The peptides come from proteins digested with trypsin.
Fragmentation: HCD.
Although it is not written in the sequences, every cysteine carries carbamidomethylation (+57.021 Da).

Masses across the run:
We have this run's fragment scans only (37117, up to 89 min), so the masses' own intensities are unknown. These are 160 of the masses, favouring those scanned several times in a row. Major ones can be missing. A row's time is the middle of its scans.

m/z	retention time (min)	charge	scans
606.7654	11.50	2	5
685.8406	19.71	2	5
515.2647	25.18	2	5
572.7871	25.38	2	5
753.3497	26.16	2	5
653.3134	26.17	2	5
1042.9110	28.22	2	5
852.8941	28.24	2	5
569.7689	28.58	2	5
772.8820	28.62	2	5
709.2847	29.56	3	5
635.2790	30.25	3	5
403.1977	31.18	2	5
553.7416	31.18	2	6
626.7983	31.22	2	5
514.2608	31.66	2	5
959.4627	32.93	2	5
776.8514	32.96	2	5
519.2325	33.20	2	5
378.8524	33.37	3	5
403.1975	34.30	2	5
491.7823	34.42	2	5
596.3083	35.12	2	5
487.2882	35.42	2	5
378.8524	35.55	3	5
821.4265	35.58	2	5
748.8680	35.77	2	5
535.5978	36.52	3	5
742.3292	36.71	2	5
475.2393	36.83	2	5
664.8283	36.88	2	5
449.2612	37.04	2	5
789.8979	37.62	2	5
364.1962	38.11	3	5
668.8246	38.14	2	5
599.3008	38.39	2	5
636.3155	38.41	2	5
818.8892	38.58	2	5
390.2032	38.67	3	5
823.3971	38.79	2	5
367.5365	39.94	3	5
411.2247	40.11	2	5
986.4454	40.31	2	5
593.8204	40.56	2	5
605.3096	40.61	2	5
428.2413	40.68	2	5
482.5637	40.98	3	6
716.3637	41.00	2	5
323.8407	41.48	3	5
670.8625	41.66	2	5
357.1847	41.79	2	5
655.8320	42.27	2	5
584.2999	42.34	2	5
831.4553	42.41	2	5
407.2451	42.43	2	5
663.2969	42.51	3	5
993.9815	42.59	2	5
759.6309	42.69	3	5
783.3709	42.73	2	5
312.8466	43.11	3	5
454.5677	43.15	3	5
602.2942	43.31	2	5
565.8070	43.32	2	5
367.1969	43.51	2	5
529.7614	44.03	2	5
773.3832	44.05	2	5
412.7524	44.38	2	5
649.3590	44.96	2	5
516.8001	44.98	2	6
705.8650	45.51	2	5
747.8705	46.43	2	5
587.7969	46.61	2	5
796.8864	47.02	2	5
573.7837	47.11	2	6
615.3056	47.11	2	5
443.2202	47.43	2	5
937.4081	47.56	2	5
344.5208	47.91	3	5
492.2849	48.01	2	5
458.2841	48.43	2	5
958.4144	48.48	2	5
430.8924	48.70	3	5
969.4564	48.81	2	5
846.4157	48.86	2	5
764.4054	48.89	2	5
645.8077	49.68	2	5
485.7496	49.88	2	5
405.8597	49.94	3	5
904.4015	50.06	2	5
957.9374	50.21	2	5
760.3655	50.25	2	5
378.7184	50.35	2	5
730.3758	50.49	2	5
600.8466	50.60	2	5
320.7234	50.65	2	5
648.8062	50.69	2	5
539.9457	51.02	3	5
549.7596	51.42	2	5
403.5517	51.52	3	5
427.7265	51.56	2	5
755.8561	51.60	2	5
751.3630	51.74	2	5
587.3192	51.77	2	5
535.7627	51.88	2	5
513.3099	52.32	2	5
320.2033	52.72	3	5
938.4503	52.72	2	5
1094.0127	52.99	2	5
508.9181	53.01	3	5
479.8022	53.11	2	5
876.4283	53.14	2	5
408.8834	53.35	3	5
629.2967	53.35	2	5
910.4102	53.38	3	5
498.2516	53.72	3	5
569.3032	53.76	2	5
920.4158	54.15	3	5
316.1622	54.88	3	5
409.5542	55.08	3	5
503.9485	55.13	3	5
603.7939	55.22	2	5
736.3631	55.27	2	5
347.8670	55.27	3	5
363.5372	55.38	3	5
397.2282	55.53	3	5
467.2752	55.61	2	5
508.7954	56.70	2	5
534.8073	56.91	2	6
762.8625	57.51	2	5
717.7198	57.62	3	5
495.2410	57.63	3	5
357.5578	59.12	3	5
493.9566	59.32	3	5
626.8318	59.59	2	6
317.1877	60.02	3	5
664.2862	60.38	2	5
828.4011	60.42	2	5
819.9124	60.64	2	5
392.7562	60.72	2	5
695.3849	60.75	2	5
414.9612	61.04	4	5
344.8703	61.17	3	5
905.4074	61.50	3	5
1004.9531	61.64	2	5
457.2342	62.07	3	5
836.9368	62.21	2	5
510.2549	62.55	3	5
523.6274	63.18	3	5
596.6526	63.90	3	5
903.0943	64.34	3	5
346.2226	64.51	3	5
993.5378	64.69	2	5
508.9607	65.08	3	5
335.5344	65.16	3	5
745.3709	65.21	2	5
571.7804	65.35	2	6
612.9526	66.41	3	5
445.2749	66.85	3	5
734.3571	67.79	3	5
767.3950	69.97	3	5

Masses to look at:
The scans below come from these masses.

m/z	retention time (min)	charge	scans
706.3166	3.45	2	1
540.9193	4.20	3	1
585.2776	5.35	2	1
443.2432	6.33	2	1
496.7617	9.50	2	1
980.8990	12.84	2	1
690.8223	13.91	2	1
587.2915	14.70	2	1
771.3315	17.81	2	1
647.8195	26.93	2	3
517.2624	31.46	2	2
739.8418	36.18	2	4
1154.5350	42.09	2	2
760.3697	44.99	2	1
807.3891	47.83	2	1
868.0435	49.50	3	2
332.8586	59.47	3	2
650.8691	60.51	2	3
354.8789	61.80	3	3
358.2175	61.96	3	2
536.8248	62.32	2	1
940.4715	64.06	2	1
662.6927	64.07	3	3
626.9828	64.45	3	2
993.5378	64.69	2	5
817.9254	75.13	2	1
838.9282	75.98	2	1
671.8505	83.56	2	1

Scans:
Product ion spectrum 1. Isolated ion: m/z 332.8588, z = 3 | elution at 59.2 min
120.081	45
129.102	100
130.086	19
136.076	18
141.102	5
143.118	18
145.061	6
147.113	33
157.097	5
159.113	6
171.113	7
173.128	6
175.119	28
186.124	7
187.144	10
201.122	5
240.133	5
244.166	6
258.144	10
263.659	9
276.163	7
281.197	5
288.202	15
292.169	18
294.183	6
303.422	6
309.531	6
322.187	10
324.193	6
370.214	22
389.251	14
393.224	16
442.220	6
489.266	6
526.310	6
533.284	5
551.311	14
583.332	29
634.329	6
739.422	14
Proposed sequence: SGIGVGHLTR
Confidence: firm, 99%
Annotation: {"145.06": "b_2", "175.12": "y_1", "186.12": "y_3-H2O^2", "240.13": "b_3-H2O", "258.14": "b_3", "263.66": "y_4^2", "292.17": "y_5^2", "370.21": "y_7^2", "389.25": "y_3", "526.31": "y_4", "583.33": "y_5", "739.42": "y_7"}

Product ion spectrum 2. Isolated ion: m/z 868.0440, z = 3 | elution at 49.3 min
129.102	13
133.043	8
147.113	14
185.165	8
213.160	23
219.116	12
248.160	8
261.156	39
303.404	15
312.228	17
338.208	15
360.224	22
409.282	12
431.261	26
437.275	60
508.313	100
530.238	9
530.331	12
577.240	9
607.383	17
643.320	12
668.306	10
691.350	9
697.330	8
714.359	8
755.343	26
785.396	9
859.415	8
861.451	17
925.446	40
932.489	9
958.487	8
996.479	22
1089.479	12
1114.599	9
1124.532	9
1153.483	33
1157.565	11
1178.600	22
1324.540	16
Proposed sequence: LAACNIAAGGGDCSCQAGLSCM[Oxidation]LTK
Confidence: good, 90%
Annotation: {"129.10": "y_1-H2O", "133.04": "imm(C(cam))", "147.11": "y_1", "248.16": "y_2", "530.24": "b_5", "643.32": "b_6", "668.31": "y_5", "697.33": "b_7-NH3", "714.36": "b_7", "755.34": "y_6", "785.40": "b_8", "861.45": "y_8-CH4SO", "925.45": "y_8", "932.49": "y_9-CH4SO", "996.48": "y_9", "1124.53": "y_10"}

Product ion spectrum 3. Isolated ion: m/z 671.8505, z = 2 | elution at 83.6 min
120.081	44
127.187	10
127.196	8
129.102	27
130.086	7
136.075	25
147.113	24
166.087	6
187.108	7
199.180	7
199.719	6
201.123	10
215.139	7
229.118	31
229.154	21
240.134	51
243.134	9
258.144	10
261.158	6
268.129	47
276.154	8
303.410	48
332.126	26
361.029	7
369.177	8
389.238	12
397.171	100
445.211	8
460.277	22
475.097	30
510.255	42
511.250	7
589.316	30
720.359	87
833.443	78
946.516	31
Proposed sequence: [Gln->pyro-Glu]-QGVELIMEAIEK
Confidence: firm, 99%
Annotation: {"129.10": "y_1-H2O", "130.09": "y_1-NH3", "147.11": "y_1", "201.12": "int(VE-CO)", "215.14": "int(EL-CO)", "229.12": "int(VE)", "240.13": "a_3", "243.13": "int(EL)", "258.14": "y_2-H2O", "268.13": "b_3", "276.15": "y_2", "332.13": "int(MEA)", "369.18": "a_4", "389.24": "y_3", "397.17": "b_4", "445.21": "int(IMEA)", "460.28": "y_4", "510.26": "b_5", "589.32": "y_5", "720.36": "y_6", "833.44": "y_7"}

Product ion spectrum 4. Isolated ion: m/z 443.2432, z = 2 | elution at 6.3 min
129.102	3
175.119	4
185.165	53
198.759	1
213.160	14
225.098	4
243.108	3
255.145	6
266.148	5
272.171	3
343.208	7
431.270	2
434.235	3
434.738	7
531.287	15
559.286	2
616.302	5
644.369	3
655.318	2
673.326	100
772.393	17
Proposed sequence: IVGGSEAPR
Confidence: firm, 99%
Annotation: {"175.12": "y_1", "185.17": "a_2", "213.16": "b_2", "255.15": "y_2-NH3", "272.17": "y_2", "343.21": "y_3", "434.24": "p-H2O^2", "559.29": "y_5", "616.30": "y_6", "655.32": "y_7-H2O", "673.33": "y_7", "772.39": "y_8"}

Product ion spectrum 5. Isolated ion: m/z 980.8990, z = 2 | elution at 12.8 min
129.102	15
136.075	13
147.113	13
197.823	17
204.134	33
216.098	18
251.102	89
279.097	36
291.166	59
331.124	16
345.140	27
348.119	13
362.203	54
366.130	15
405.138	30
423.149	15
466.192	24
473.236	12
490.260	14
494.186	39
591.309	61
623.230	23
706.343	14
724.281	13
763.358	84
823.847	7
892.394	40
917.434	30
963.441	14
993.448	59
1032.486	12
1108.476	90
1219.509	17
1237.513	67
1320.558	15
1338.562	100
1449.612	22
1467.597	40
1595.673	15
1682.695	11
Proposed sequence: DYSGAETEDTEGDTQASGK
Confidence: firm, 99%
Annotation: {"129.10": "y_1-H2O", "136.08": "imm(Y)", "147.11": "y_1", "204.13": "y_2", "216.10": "int(SGA)", "251.10": "a_2", "279.10": "b_2", "291.17": "y_3", "345.14": "int(DTQ)", "348.12": "b_3-H2O", "362.20": "y_4", "366.13": "b_3", "405.14": "b_4-H2O", "423.15": "b_4", "466.19": "a_5", "473.24": "y_5-NH3", "490.26": "y_5", "494.19": "b_5", "591.31": "y_6", "623.23": "b_6", "706.34": "y_7", "724.28": "b_7", "763.36": "y_8", "892.39": "y_9", "993.45": "y_10", "1108.48": "y_11", "1219.51": "y_12-H2O", "1237.51": "y_12", "1320.56": "y_13-H2O", "1338.56": "y_13", "1467.60": "y_14", "1595.67": "y_16", "1682.70": "y_17"}

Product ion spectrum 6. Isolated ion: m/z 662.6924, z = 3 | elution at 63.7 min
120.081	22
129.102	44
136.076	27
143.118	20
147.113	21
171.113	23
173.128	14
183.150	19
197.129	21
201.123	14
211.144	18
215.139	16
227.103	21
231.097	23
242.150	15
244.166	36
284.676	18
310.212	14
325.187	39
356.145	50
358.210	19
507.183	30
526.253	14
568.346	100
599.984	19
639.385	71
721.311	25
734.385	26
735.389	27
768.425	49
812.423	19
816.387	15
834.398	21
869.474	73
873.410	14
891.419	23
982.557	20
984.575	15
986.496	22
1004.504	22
Proposed sequence: VSPEEH[Oxidation]PVLLTEAPLNPK
Confidence: tentative, 40%
Competing matches: VSP[Oxidation]EEHPVLLTEAPLNPK (speculative, 15%); VSPEEHP[Oxidation]VLLTEAPLNPK (speculative, 15%)
Same sequence; the site is what is uncertain.
Annotation (top candidate): {"129.10": "y_1-H2O", "147.11": "y_1", "183.15": "int(PL-CO)", "197.13": "int(PV)", "211.14": "int(PL)", "215.14": "int(LT)", "227.10": "int(PE)", "231.10": "int(TE)", "244.17": "y_2", "284.68": "y_5^2", "310.21": "int(PVL)", "325.19": "int(PLN)", "356.15": "int(PEE)", "358.21": "y_3", "568.35": "y_5", "639.39": "y_6", "768.43": "y_7", "869.47": "y_8", "873.41": "b_8-H2O", "891.42": "b_8", "982.56": "y_9", "986.50": "b_9-H2O", "1004.50": "b_9"}

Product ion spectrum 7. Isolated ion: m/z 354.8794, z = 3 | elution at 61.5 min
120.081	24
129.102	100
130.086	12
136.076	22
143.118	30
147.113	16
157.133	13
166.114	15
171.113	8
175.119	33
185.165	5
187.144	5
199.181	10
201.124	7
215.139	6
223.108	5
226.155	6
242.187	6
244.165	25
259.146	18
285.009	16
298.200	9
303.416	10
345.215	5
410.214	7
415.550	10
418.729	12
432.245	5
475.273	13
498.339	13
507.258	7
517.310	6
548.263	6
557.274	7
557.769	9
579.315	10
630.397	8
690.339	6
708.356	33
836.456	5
Proposed sequence: ILKEFSTPK
Confidence: firm, 99%
Annotation: {"120.08": "imm(F)", "129.10": "y_1-H2O", "130.09": "y_1-NH3", "147.11": "y_1", "199.18": "a_2", "226.16": "y_2-H2O", "244.17": "y_2", "345.22": "y_3", "410.21": "y_7-NH3^2", "418.73": "y_7^2", "432.25": "y_4", "475.27": "y_8^2", "579.32": "y_5", "690.34": "y_6-H2O", "708.36": "y_6", "836.46": "y_7"}

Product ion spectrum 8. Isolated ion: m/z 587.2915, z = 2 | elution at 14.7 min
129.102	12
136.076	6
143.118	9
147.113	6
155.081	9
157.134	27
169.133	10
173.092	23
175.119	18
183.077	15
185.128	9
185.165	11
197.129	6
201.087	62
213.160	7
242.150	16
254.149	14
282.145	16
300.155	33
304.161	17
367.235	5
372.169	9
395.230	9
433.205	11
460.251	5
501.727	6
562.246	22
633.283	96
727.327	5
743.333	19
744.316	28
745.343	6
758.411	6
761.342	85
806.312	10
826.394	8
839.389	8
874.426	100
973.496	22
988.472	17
Proposed sequence: EAVLQAEEER
Confidence: firm, 99%
Annotation: {"173.09": "a_2", "175.12": "y_1", "183.08": "b_2-H2O", "185.17": "int(VL-CO)", "201.09": "b_2", "213.16": "int(VL)", "242.15": "int(LQ)", "282.15": "b_3-H2O", "300.16": "b_3", "304.16": "y_2", "372.17": "y_6-H2O^2", "395.23": "b_4-H2O", "433.21": "y_3", "562.25": "y_4", "633.28": "y_5", "743.33": "y_6-H2O", "744.32": "y_6-NH3", "761.34": "y_6", "874.43": "y_7", "973.50": "y_8"}

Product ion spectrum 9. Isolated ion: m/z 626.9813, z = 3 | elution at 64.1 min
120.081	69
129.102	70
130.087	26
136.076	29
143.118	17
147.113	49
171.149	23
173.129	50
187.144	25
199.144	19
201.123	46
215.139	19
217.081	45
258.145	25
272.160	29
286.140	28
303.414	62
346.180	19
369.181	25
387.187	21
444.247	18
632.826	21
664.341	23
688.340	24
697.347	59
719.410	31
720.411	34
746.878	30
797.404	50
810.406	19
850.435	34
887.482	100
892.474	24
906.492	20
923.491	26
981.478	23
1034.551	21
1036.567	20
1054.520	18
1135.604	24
Proposed sequence: DGLTVEETFPLKESGEK
Confidence: firm, 99%
Annotation: {"120.08": "imm(F)", "129.10": "y_1-H2O", "130.09": "y_1-NH3", "147.11": "y_1", "173.13": "int(TV-CO)", "187.14": "int(LT-CO)", "201.12": "int(TV)", "215.14": "int(LT)", "217.08": "int(ES)", "258.15": "a_3", "272.16": "int(GLT)", "286.14": "b_3", "369.18": "b_4-H2O", "387.19": "b_4", "444.25": "y_8^2", "632.83": "y_11^2", "688.34": "y_12-H2O^2", "697.35": "y_12^2", "746.88": "y_13^2", "797.40": "y_14^2", "887.48": "y_8", "1034.55": "y_9", "1135.60": "y_10"}

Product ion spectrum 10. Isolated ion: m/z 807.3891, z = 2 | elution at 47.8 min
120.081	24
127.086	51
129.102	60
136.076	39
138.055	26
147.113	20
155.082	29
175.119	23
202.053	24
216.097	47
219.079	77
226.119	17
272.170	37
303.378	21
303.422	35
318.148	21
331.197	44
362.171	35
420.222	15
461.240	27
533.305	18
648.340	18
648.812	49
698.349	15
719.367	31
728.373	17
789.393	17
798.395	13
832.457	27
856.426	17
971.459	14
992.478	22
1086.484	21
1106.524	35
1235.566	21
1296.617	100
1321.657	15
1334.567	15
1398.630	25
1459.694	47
Proposed sequence: GPPGGTCLNVGCIPSK
Confidence: tentative, 60%
Annotation: {"127.09": "a_2", "129.10": "y_1-H2O", "147.11": "y_1", "155.08": "b_2", "216.10": "int(GGT)", "331.20": "y_3", "798.40": "p-H2O^2", "856.43": "y_8-H2O", "992.48": "b_11-H2O", "1459.69": "y_14"}

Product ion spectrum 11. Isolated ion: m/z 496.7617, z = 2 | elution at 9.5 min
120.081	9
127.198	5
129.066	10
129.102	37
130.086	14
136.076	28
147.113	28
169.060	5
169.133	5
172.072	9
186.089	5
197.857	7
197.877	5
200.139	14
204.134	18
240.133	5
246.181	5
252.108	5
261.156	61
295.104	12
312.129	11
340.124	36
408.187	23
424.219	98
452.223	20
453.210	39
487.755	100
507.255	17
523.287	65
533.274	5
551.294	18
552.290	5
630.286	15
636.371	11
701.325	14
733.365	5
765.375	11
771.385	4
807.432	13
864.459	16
Proposed sequence: QGGNIVYGGK
Confidence: firm, 99%
Annotation: {"129.10": "y_1-H2O", "130.09": "y_1-NH3", "136.08": "imm(Y)", "147.11": "y_1", "169.06": "b_2-NH3", "172.07": "int(GN)", "186.09": "b_2", "204.13": "y_2", "261.16": "y_3", "340.12": "b_4-NH3", "424.22": "y_4", "452.22": "b_5-H2O", "453.21": "b_5-NH3", "487.76": "p-H2O^2", "523.29": "y_5", "551.29": "b_6-H2O", "636.37": "y_6", "771.39": "b_8-H2O", "807.43": "y_8", "864.46": "y_9"}

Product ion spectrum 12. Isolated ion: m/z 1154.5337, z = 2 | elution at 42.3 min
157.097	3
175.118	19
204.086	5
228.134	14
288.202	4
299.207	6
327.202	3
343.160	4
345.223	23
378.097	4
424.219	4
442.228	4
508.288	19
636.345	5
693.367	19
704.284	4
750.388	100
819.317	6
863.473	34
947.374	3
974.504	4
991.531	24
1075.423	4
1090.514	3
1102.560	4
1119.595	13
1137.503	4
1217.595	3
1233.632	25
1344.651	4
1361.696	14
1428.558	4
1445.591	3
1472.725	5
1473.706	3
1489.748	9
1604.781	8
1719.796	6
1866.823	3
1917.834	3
Proposed sequence: VGAVDM[Oxidation]DDQQNQQIGGQYGIR
Confidence: fair, 80%
Competing matches: VGAVDM[Oxidation]DDQQNQQLGGQYGIR (speculative, 15%)
These differ only by I and L, which have the same mass.
Annotation (top candidate): {"157.10": "b_2", "175.12": "y_1", "228.13": "b_3", "288.20": "y_2", "299.21": "a_4", "327.20": "b_4", "343.16": "int(GAVD)", "345.22": "y_3", "378.10": "int(DM[Oxidation]D)", "424.22": "b_5-H2O", "442.23": "b_5", "508.29": "y_4", "636.35": "y_5", "693.37": "y_6", "704.28": "b_7", "750.39": "y_7", "819.32": "b_8", "863.47": "y_8", "947.37": "b_9", "974.50": "y_9-NH3", "991.53": "y_9", "1102.56": "y_10-NH3", "1119.60": "y_10", "1233.63": "y_11", "1344.65": "y_12-NH3", "1361.70": "y_12", "1428.56": "b_13-NH3", "1445.59": "b_13", "1472.73": "y_13-NH3", "1489.75": "y_13", "1604.78": "y_14", "1719.80": "y_15", "1866.82": "y_16"}

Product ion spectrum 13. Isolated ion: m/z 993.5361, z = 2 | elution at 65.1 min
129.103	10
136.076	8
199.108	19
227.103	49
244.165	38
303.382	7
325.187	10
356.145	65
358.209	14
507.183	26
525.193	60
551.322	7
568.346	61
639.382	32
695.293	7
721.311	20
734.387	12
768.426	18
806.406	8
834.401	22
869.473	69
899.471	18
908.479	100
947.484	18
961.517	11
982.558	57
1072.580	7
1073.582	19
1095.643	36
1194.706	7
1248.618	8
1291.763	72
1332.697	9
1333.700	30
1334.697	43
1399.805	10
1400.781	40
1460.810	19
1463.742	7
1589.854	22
Proposed sequence: VSPEEH[Oxidation]PVLLTEAPLNPK
Confidence: tentative, 50%
Competing matches: VSP[Oxidation]EEHPVLLTEAPLNPK (speculative, 20%)
Same sequence; the site is what is uncertain.
Annotation (top candidate): {"129.10": "y_1-H2O", "244.17": "y_2", "325.19": "int(PLN)", "356.15": "int(PEE)", "358.21": "y_3", "551.32": "y_5-NH3", "568.35": "y_5", "639.38": "y_6", "695.29": "b_6", "768.43": "y_7", "869.47": "y_8", "982.56": "y_9", "1095.64": "y_10", "1194.71": "y_11", "1291.76": "y_12"}

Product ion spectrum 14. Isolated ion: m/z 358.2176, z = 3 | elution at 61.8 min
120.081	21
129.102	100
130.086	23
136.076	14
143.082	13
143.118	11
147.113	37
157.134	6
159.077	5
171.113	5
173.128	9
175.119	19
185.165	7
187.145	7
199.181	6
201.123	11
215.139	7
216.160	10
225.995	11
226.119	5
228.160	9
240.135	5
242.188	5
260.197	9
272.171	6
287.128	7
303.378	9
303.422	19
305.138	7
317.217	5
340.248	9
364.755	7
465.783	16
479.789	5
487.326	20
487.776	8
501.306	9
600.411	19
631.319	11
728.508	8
Proposed sequence: AASDKLGLGIK
Confidence: firm, 99%
Annotation: {"129.10": "y_1-H2O", "130.09": "y_1-NH3", "143.08": "b_2", "147.11": "y_1", "242.19": "y_2-H2O", "260.20": "y_2", "317.22": "y_3", "364.76": "y_7^2", "465.78": "y_9^2", "487.33": "y_5", "501.31": "y_10^2", "600.41": "y_6", "728.51": "y_7"}

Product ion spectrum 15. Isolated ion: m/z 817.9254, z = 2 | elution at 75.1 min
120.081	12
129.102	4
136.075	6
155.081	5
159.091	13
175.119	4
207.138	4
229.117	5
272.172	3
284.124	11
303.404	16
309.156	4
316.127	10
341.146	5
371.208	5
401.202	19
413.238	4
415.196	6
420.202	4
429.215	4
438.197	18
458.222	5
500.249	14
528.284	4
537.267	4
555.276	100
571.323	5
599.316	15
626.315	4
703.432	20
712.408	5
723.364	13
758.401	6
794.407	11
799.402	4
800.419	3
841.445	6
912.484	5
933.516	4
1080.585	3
Proposed sequence: ALWEVIEAPAPGPGEV
Confidence: firm, 99%
Annotation: {"155.08": "int(PG)", "159.09": "imm(W)", "229.12": "y_2-H2O", "284.12": "int(PGE)", "309.16": "int(PGPG)", "316.13": "int(WE)", "341.15": "int(GPGE)", "371.21": "b_3", "401.20": "y_4", "413.24": "int(VIEA)", "415.20": "int(WEV)", "429.22": "int(LWE)", "438.20": "int(PGPGE)", "458.22": "y_5", "500.25": "b_4", "528.28": "int(LWEV)", "537.27": "y_6-H2O", "555.28": "y_6", "571.32": "a_5", "599.32": "b_5", "626.32": "y_7", "712.41": "b_6", "723.36": "y_8", "794.41": "y_9", "841.45": "b_7", "912.48": "b_8", "1080.59": "b_10"}

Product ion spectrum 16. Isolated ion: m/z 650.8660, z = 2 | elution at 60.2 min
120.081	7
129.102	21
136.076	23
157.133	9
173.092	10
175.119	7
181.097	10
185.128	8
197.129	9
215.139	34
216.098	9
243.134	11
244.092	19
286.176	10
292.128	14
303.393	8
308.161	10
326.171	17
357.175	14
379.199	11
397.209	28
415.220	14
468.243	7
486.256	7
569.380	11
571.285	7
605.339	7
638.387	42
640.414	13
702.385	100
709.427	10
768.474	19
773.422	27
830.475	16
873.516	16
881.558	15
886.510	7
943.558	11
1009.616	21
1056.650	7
Proposed sequence: EITALAPPTM[Oxidation]KI
Confidence: good, 90%
Annotation: {"215.14": "a_2", "243.13": "b_2", "286.18": "int(ITA)", "326.17": "b_3-H2O", "397.21": "b_4-H2O", "415.22": "b_4", "605.34": "y_5", "638.39": "y_6-CH4SO", "702.39": "y_6", "709.43": "y_7-CH4SO", "773.42": "y_7", "886.51": "y_8"}

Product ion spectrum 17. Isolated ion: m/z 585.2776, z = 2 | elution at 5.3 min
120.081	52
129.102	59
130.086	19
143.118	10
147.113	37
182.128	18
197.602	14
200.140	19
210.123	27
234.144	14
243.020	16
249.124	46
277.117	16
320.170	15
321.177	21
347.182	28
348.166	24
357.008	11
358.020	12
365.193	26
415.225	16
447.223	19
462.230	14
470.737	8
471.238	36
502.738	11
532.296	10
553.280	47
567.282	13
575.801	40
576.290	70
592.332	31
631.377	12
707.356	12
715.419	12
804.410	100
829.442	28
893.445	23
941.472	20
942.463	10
Proposed sequence: FEDM[Oxidation]KENLK
Confidence: good, 90%
Annotation: {"120.08": "imm(F)", "129.10": "y_1-H2O", "130.09": "y_1-NH3", "147.11": "y_1", "249.12": "a_2", "277.12": "b_2", "415.23": "y_7-CH4SO^2", "447.22": "y_7^2", "502.74": "y_8-H2O^2", "553.28": "p-CH4SO^2", "631.38": "y_5", "829.44": "y_7-CH4SO", "893.45": "y_7"}
Probably mixed in: QVHPDTGISSK (2+), giving y_2 234.14, y_3 321.18, b_3 365.19, y_6 592.33, y_7 707.36, y_8 804.41, y_9 941.47

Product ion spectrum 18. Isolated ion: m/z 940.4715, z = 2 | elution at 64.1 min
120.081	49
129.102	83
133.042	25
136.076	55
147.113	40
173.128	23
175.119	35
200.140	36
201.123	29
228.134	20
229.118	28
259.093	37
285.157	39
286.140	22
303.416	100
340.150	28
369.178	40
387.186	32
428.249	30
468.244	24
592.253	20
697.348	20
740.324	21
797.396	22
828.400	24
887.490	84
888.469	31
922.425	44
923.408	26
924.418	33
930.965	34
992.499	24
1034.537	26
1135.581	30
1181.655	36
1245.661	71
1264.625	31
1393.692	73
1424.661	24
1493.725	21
Proposed sequence: DGLTVEETFPLKESGEK isolated at M+1
Confidence: firm, 99%
Annotation: {"120.08": "imm(F)", "129.10": "y_1-H2O", "147.11": "y_1", "286.14": "b_3", "369.18": "b_4-H2O", "387.19": "b_4", "468.24": "b_5-H2O", "697.35": "y_12^2", "797.40": "y_14^2", "887.49": "y_8", "930.97": "p-H2O^2", "1034.54": "y_9", "1135.58": "y_10", "1264.63": "y_11", "1393.69": "y_12"}

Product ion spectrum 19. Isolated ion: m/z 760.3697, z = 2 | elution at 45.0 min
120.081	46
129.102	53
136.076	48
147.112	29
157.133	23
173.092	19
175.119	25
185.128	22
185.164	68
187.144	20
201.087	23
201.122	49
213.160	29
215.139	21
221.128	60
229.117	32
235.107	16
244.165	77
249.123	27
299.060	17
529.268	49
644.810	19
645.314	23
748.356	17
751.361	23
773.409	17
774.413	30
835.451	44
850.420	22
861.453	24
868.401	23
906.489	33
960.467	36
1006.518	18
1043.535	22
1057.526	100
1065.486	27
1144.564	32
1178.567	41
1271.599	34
Proposed sequence: EVFSPGEAEVTQAR
Confidence: good, 85%
Annotation: {"120.08": "imm(F)", "175.12": "y_1", "201.12": "a_2", "229.12": "b_2", "529.27": "y_10^2", "751.36": "p-H2O^2", "774.41": "y_7", "960.47": "y_9", "1057.53": "y_10", "1144.56": "y_11"}

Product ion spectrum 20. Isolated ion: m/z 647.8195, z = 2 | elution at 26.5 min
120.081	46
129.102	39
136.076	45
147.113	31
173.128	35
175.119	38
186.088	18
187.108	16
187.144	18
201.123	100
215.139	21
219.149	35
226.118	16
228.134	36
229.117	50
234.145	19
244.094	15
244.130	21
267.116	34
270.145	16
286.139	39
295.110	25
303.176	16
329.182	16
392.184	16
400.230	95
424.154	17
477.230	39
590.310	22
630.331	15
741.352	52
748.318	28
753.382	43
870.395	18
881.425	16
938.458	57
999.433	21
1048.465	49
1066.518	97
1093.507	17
Proposed sequence: VEGAGQYINESK
Confidence: firm, 99%
Annotation: {"129.10": "y_1-H2O", "136.08": "imm(Y)", "147.11": "y_1", "186.09": "int(GQ)", "201.12": "a_2", "228.13": "int(IN)", "229.12": "b_2", "234.15": "y_2", "244.09": "int(NE)", "286.14": "b_3", "477.23": "y_4", "590.31": "y_5", "753.38": "y_6", "881.43": "y_7", "938.46": "y_8", "1066.52": "y_10"}

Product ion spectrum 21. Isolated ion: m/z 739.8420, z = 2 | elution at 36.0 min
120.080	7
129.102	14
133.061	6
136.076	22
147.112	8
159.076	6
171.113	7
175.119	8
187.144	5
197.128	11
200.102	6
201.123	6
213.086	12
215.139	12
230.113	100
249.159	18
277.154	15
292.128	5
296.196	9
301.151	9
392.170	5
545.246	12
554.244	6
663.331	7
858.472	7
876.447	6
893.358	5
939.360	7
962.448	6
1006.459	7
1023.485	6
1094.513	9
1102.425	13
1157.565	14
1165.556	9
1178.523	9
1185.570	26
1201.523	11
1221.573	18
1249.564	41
Proposed sequence: RGDLM[Oxidation]GCSITAAPN
Confidence: good, 90%
Annotation: {"133.06": "y_1", "187.14": "int(IT-CO)", "197.13": "int(IT-H2O)", "201.12": "int(SI)", "213.09": "y_2-NH3", "215.14": "int(IT)", "230.11": "y_2", "301.15": "y_3", "545.25": "b_10-H2O^2", "554.24": "b_10^2", "893.36": "b_8", "1178.52": "b_11", "1185.57": "b_12-CH4SO", "1221.57": "a_12", "1249.56": "b_12"}

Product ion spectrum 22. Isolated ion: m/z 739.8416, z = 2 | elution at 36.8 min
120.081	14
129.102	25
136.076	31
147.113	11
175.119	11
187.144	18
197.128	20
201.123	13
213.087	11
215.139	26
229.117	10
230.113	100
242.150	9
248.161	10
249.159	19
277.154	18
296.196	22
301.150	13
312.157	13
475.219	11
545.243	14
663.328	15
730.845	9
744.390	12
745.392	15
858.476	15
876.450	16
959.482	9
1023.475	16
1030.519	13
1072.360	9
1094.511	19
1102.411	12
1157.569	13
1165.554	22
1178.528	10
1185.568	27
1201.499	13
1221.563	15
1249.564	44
The same precursor as scan 21. Recurring here: scan 21's b_11, b_12, y_2 and y_3.
Proposed sequence: RGDLM[Oxidation]GCSITAAPN
Confidence: tentative, 55%
Annotation: {"213.09": "y_2-NH3", "230.11": "y_2", "301.15": "y_3", "545.24": "b_10-H2O^2", "730.85": "p-H2O^2", "1178.53": "b_11", "1185.57": "b_12-CH4SO", "1249.56": "b_12"}

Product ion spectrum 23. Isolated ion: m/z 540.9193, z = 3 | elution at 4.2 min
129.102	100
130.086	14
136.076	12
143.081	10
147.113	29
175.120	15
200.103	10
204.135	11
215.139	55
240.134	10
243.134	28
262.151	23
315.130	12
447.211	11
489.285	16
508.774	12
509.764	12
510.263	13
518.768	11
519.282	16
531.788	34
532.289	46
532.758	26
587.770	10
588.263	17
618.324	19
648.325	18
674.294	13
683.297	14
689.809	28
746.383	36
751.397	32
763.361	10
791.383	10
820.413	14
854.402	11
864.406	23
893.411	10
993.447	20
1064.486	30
Proposed sequence: LEDAQAETDEKESR
Confidence: firm, 99%
Annotation: {"175.12": "y_1", "215.14": "a_2", "243.13": "b_2", "262.15": "y_2", "315.13": "int(DAQ)", "519.28": "y_4", "587.77": "y_10-H2O^2", "588.26": "y_10-NH3^2", "648.33": "y_5", "689.81": "y_12^2", "763.36": "y_6", "864.41": "y_7", "993.45": "y_8", "1064.49": "y_9"}

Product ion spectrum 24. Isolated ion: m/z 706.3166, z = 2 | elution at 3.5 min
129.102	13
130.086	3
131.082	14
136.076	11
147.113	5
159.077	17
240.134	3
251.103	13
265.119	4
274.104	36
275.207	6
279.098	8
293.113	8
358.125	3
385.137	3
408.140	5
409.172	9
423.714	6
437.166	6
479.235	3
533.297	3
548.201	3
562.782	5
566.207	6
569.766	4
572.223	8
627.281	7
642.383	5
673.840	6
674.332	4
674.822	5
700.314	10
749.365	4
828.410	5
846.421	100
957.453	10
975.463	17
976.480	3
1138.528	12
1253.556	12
Proposed sequence: SADYEPSEEEKK
Confidence: firm, 99%
Annotation: {"129.10": "y_1-H2O", "130.09": "y_1-NH3", "131.08": "a_2", "136.08": "imm(Y)", "147.11": "y_1", "159.08": "b_2", "251.10": "int(DY-CO)", "265.12": "int(YE-CO)", "274.10": "b_3", "275.21": "y_2", "279.10": "int(DY)", "293.11": "int(YE)", "408.14": "int(DYE)", "409.17": "a_4", "423.71": "y_7^2", "437.17": "b_4", "533.30": "y_4", "548.20": "b_5-H2O", "566.21": "b_5", "569.77": "y_9^2", "572.22": "int(PSEEE)", "627.28": "y_10^2", "700.31": "int(PSEEEK)", "749.37": "y_6", "828.41": "y_7-H2O", "846.42": "y_7", "957.45": "y_8-H2O", "975.46": "y_8", "1138.53": "y_9", "1253.56": "y_10"}

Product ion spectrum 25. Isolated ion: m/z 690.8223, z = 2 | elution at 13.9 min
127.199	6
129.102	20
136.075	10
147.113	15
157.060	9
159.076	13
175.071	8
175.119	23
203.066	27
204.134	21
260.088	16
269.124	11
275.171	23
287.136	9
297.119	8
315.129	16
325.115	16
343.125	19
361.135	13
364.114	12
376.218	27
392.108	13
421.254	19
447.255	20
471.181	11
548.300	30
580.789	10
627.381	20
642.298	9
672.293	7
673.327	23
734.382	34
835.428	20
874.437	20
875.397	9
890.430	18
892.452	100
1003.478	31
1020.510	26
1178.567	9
Proposed sequence: SDGTQGTWTATAGK
Confidence: firm, 99%
Annotation: {"129.10": "y_1-H2O", "147.11": "y_1", "159.08": "int(GT)", "175.07": "a_2", "203.07": "b_2", "204.13": "y_2", "260.09": "b_3", "269.12": "int(GTQ-H2O)", "275.17": "y_3", "287.14": "int(GTQ)", "343.13": "b_4-H2O", "361.14": "b_4", "376.22": "y_4", "447.26": "y_5", "471.18": "b_5-H2O", "548.30": "y_6", "580.79": "y_12-H2O^2", "734.38": "y_7", "835.43": "y_8", "874.44": "y_9-H2O", "892.45": "y_9", "1003.48": "y_10-NH3", "1020.51": "y_10", "1178.57": "y_12"}

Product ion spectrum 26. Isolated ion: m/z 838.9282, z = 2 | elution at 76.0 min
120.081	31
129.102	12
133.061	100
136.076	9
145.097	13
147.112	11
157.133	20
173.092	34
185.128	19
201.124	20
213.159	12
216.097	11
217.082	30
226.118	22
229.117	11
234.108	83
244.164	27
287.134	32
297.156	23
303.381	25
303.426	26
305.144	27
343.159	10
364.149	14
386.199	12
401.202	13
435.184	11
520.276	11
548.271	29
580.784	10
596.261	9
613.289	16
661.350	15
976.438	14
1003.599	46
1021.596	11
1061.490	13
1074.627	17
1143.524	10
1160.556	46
Proposed sequence: AITDFIDGGGNVLVATN
Confidence: firm, 99%
Annotation: {"120.08": "imm(F)", "133.06": "y_1", "145.10": "int(AT-CO)", "157.13": "a_2", "173.09": "int(AT)", "185.13": "b_2", "201.12": "int(ID-CO)", "213.16": "int(VL)", "216.10": "y_2-H2O", "217.08": "y_2-NH3", "229.12": "int(ID)", "234.11": "y_2", "287.13": "y_3-H2O", "305.14": "y_3", "343.16": "int(IDGG)", "364.15": "int(TDF)", "386.20": "y_4-H2O", "401.20": "b_4", "520.28": "a_5", "548.27": "b_5", "661.35": "b_6", "1061.49": "b_11", "1143.52": "b_12-NH3", "1160.56": "b_12"}

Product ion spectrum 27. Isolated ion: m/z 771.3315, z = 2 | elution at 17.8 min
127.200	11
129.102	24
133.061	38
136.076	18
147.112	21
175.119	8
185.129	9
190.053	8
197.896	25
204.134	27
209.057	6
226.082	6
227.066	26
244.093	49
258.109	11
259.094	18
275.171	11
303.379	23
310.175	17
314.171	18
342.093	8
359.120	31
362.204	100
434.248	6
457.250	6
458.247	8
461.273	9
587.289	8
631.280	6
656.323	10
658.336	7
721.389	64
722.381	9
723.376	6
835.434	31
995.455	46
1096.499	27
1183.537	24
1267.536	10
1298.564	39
Proposed sequence: DQDSTCNPYVSAGK
Confidence: firm, 99%
Annotation: {"129.10": "y_1-H2O", "136.08": "imm(Y)", "147.11": "y_1", "204.13": "y_2", "226.08": "b_2-H2O", "227.07": "b_2-NH3", "244.09": "b_2", "275.17": "y_3", "342.09": "b_3-NH3", "359.12": "b_3", "362.20": "y_4", "461.27": "y_5", "721.39": "y_7", "835.43": "y_8", "995.46": "y_9", "1096.50": "y_10", "1183.54": "y_11", "1298.56": "y_12"}

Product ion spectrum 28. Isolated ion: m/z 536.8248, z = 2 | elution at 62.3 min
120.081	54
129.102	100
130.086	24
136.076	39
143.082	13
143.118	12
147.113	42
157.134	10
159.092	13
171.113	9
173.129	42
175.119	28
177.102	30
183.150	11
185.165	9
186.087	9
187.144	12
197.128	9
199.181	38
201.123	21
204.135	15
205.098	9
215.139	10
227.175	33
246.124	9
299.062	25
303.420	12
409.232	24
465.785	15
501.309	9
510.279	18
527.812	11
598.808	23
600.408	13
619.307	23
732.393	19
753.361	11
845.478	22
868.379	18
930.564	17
The same neutral mass as scan 14, at another charge. Shared peaks include that scan's b_2, y_1, y_6, y_9^2 and y_10^2.
Proposed sequence: AASDKLGLGIK
Confidence: good, 90%
Annotation: {"129.10": "y_1-H2O", "130.09": "y_1-NH3", "143.08": "b_2", "147.11": "y_1", "465.79": "y_9^2", "501.31": "y_10^2", "527.81": "p-H2O^2", "600.41": "y_6", "930.56": "y_9"}

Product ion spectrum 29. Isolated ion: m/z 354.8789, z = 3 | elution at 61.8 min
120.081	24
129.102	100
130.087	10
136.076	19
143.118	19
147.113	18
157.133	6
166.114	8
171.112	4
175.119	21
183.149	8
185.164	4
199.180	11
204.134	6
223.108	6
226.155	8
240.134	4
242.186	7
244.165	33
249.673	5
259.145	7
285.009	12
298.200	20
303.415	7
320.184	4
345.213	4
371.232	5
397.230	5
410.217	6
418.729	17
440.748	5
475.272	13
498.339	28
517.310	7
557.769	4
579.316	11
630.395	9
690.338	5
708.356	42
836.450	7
Same precursor as scan 7 and at about the same time. The peaks in common include scan 7's y_1, y_2, y_3, y_5, y_6, y_7, y_7^2 and y_8^2.
Proposed sequence: ILKEFSTPK
Confidence: firm, 99%
Annotation: {"120.08": "imm(F)", "129.10": "y_1-H2O", "130.09": "y_1-NH3", "147.11": "y_1", "199.18": "a_2", "226.16": "y_2-H2O", "244.17": "y_2", "345.21": "y_3", "371.23": "int(LKE)", "410.22": "y_7-NH3^2", "418.73": "y_7^2", "475.27": "y_8^2", "579.32": "y_5", "708.36": "y_6", "836.45": "y_7"}

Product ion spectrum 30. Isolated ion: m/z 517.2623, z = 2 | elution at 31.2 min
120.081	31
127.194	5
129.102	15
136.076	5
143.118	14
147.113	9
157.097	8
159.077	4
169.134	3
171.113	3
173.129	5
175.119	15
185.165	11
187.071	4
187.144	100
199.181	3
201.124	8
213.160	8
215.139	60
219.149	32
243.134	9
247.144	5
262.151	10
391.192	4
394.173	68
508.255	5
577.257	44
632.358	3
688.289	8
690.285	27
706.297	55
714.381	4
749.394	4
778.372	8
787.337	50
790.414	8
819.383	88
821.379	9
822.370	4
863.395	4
Proposed sequence: TLLEGEESR
Confidence: good, 90%
Annotation: {"159.08": "int(EG-CO)", "175.12": "y_1", "187.07": "int(EG)", "187.14": "a_2", "215.14": "b_2", "243.13": "int(LE)", "262.15": "y_2", "391.19": "y_3", "508.26": "p-H2O^2", "577.26": "y_5", "688.29": "y_6-H2O", "706.30": "y_6", "819.38": "y_7"}

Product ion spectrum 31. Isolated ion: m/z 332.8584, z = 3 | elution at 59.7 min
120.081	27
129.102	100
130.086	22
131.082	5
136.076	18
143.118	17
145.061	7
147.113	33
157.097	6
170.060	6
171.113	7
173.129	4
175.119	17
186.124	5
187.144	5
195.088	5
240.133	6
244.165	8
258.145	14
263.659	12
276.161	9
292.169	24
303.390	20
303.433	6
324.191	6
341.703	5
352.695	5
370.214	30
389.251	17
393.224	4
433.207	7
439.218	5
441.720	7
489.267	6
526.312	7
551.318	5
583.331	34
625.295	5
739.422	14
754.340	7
Same precursor as scan 1 and at about the same time. Recurring here: that scan's y_1, y_3, y_4, y_4^2, y_5, y_5^2, y_7 and y_7^2.
Proposed sequence: SGIGVGHLTR
Confidence: firm, 99%
Annotation: {"145.06": "b_2", "175.12": "y_1", "186.12": "y_3-H2O^2", "240.13": "b_3-H2O", "258.15": "b_3", "263.66": "y_4^2", "292.17": "y_5^2", "341.70": "y_6^2", "370.21": "y_7^2", "389.25": "y_3", "526.31": "y_4", "583.33": "y_5", "739.42": "y_7"}

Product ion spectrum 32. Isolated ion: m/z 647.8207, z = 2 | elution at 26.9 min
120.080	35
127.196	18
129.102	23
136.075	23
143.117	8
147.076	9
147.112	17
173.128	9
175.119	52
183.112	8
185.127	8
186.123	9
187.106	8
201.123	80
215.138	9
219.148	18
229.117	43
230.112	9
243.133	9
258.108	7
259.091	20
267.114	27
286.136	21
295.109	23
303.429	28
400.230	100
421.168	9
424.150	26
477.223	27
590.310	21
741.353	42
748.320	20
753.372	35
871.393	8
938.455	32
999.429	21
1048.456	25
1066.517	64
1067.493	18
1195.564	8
The same precursor as scan 20 and at about the same time. The peaks in common include scan 20's b_2, b_3, y_1, y_4, y_5, y_6, y_8 and y_10.
Proposed sequence: VEGAGQYINESK
Confidence: firm, 99%
Annotation: {"129.10": "y_1-H2O", "136.08": "imm(Y)", "147.11": "y_1", "201.12": "a_2", "229.12": "b_2", "258.11": "int(EGA)", "286.14": "b_3", "477.22": "y_4", "590.31": "y_5", "753.37": "y_6", "938.46": "y_8", "1066.52": "y_10", "1195.56": "y_11"}

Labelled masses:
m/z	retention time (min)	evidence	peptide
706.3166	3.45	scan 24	SADYEPSEEEKK
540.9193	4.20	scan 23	LEDAQAETDEKESR
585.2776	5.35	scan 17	FEDM[Oxidation]KENLK
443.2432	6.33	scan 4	IVGGSEAPR
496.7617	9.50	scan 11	QGGNIVYGGK
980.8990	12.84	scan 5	DYSGAETEDTEGDTQASGK
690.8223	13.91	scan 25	SDGTQGTWTATAGK
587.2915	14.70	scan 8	EAVLQAEEER
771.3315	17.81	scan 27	DQDSTCNPYVSAGK
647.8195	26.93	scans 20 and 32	VEGAGQYINESK
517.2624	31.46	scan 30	TLLEGEESR
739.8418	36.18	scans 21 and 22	RGDLM[Oxidation]GCSITAAPN
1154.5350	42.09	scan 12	VGAVDM[Oxidation]DDQQNQQIGGQYGIR (I or L uncertain)
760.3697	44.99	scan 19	EVFSPGEAEVTQAR
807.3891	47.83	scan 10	GPPGGTCLNVGCIPSK (uncertain)
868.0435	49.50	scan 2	LAACNIAAGGGDCSCQAGLSCM[Oxidation]LTK
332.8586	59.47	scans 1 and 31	SGIGVGHLTR
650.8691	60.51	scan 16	EITALAPPTM[Oxidation]KI
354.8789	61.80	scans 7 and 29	ILKEFSTPK
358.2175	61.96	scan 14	AASDKLGLGIK
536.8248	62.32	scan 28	AASDKLGLGIK
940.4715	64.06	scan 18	DGLTVEETFPLKESGEK isolated at M+1
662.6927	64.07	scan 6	VSPEEH[Oxidation]PVLLTEAPLNPK (only a guess)
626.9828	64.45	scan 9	DGLTVEETFPLKESGEK
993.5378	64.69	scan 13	VSPEEH[Oxidation]PVLLTEAPLNPK (uncertain)
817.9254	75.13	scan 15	ALWEVIEAPAPGPGEV
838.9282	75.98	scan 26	AITDFIDGGGNVLVATN
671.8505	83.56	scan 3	[Gln->pyro-Glu]-QGVELIMEAIEK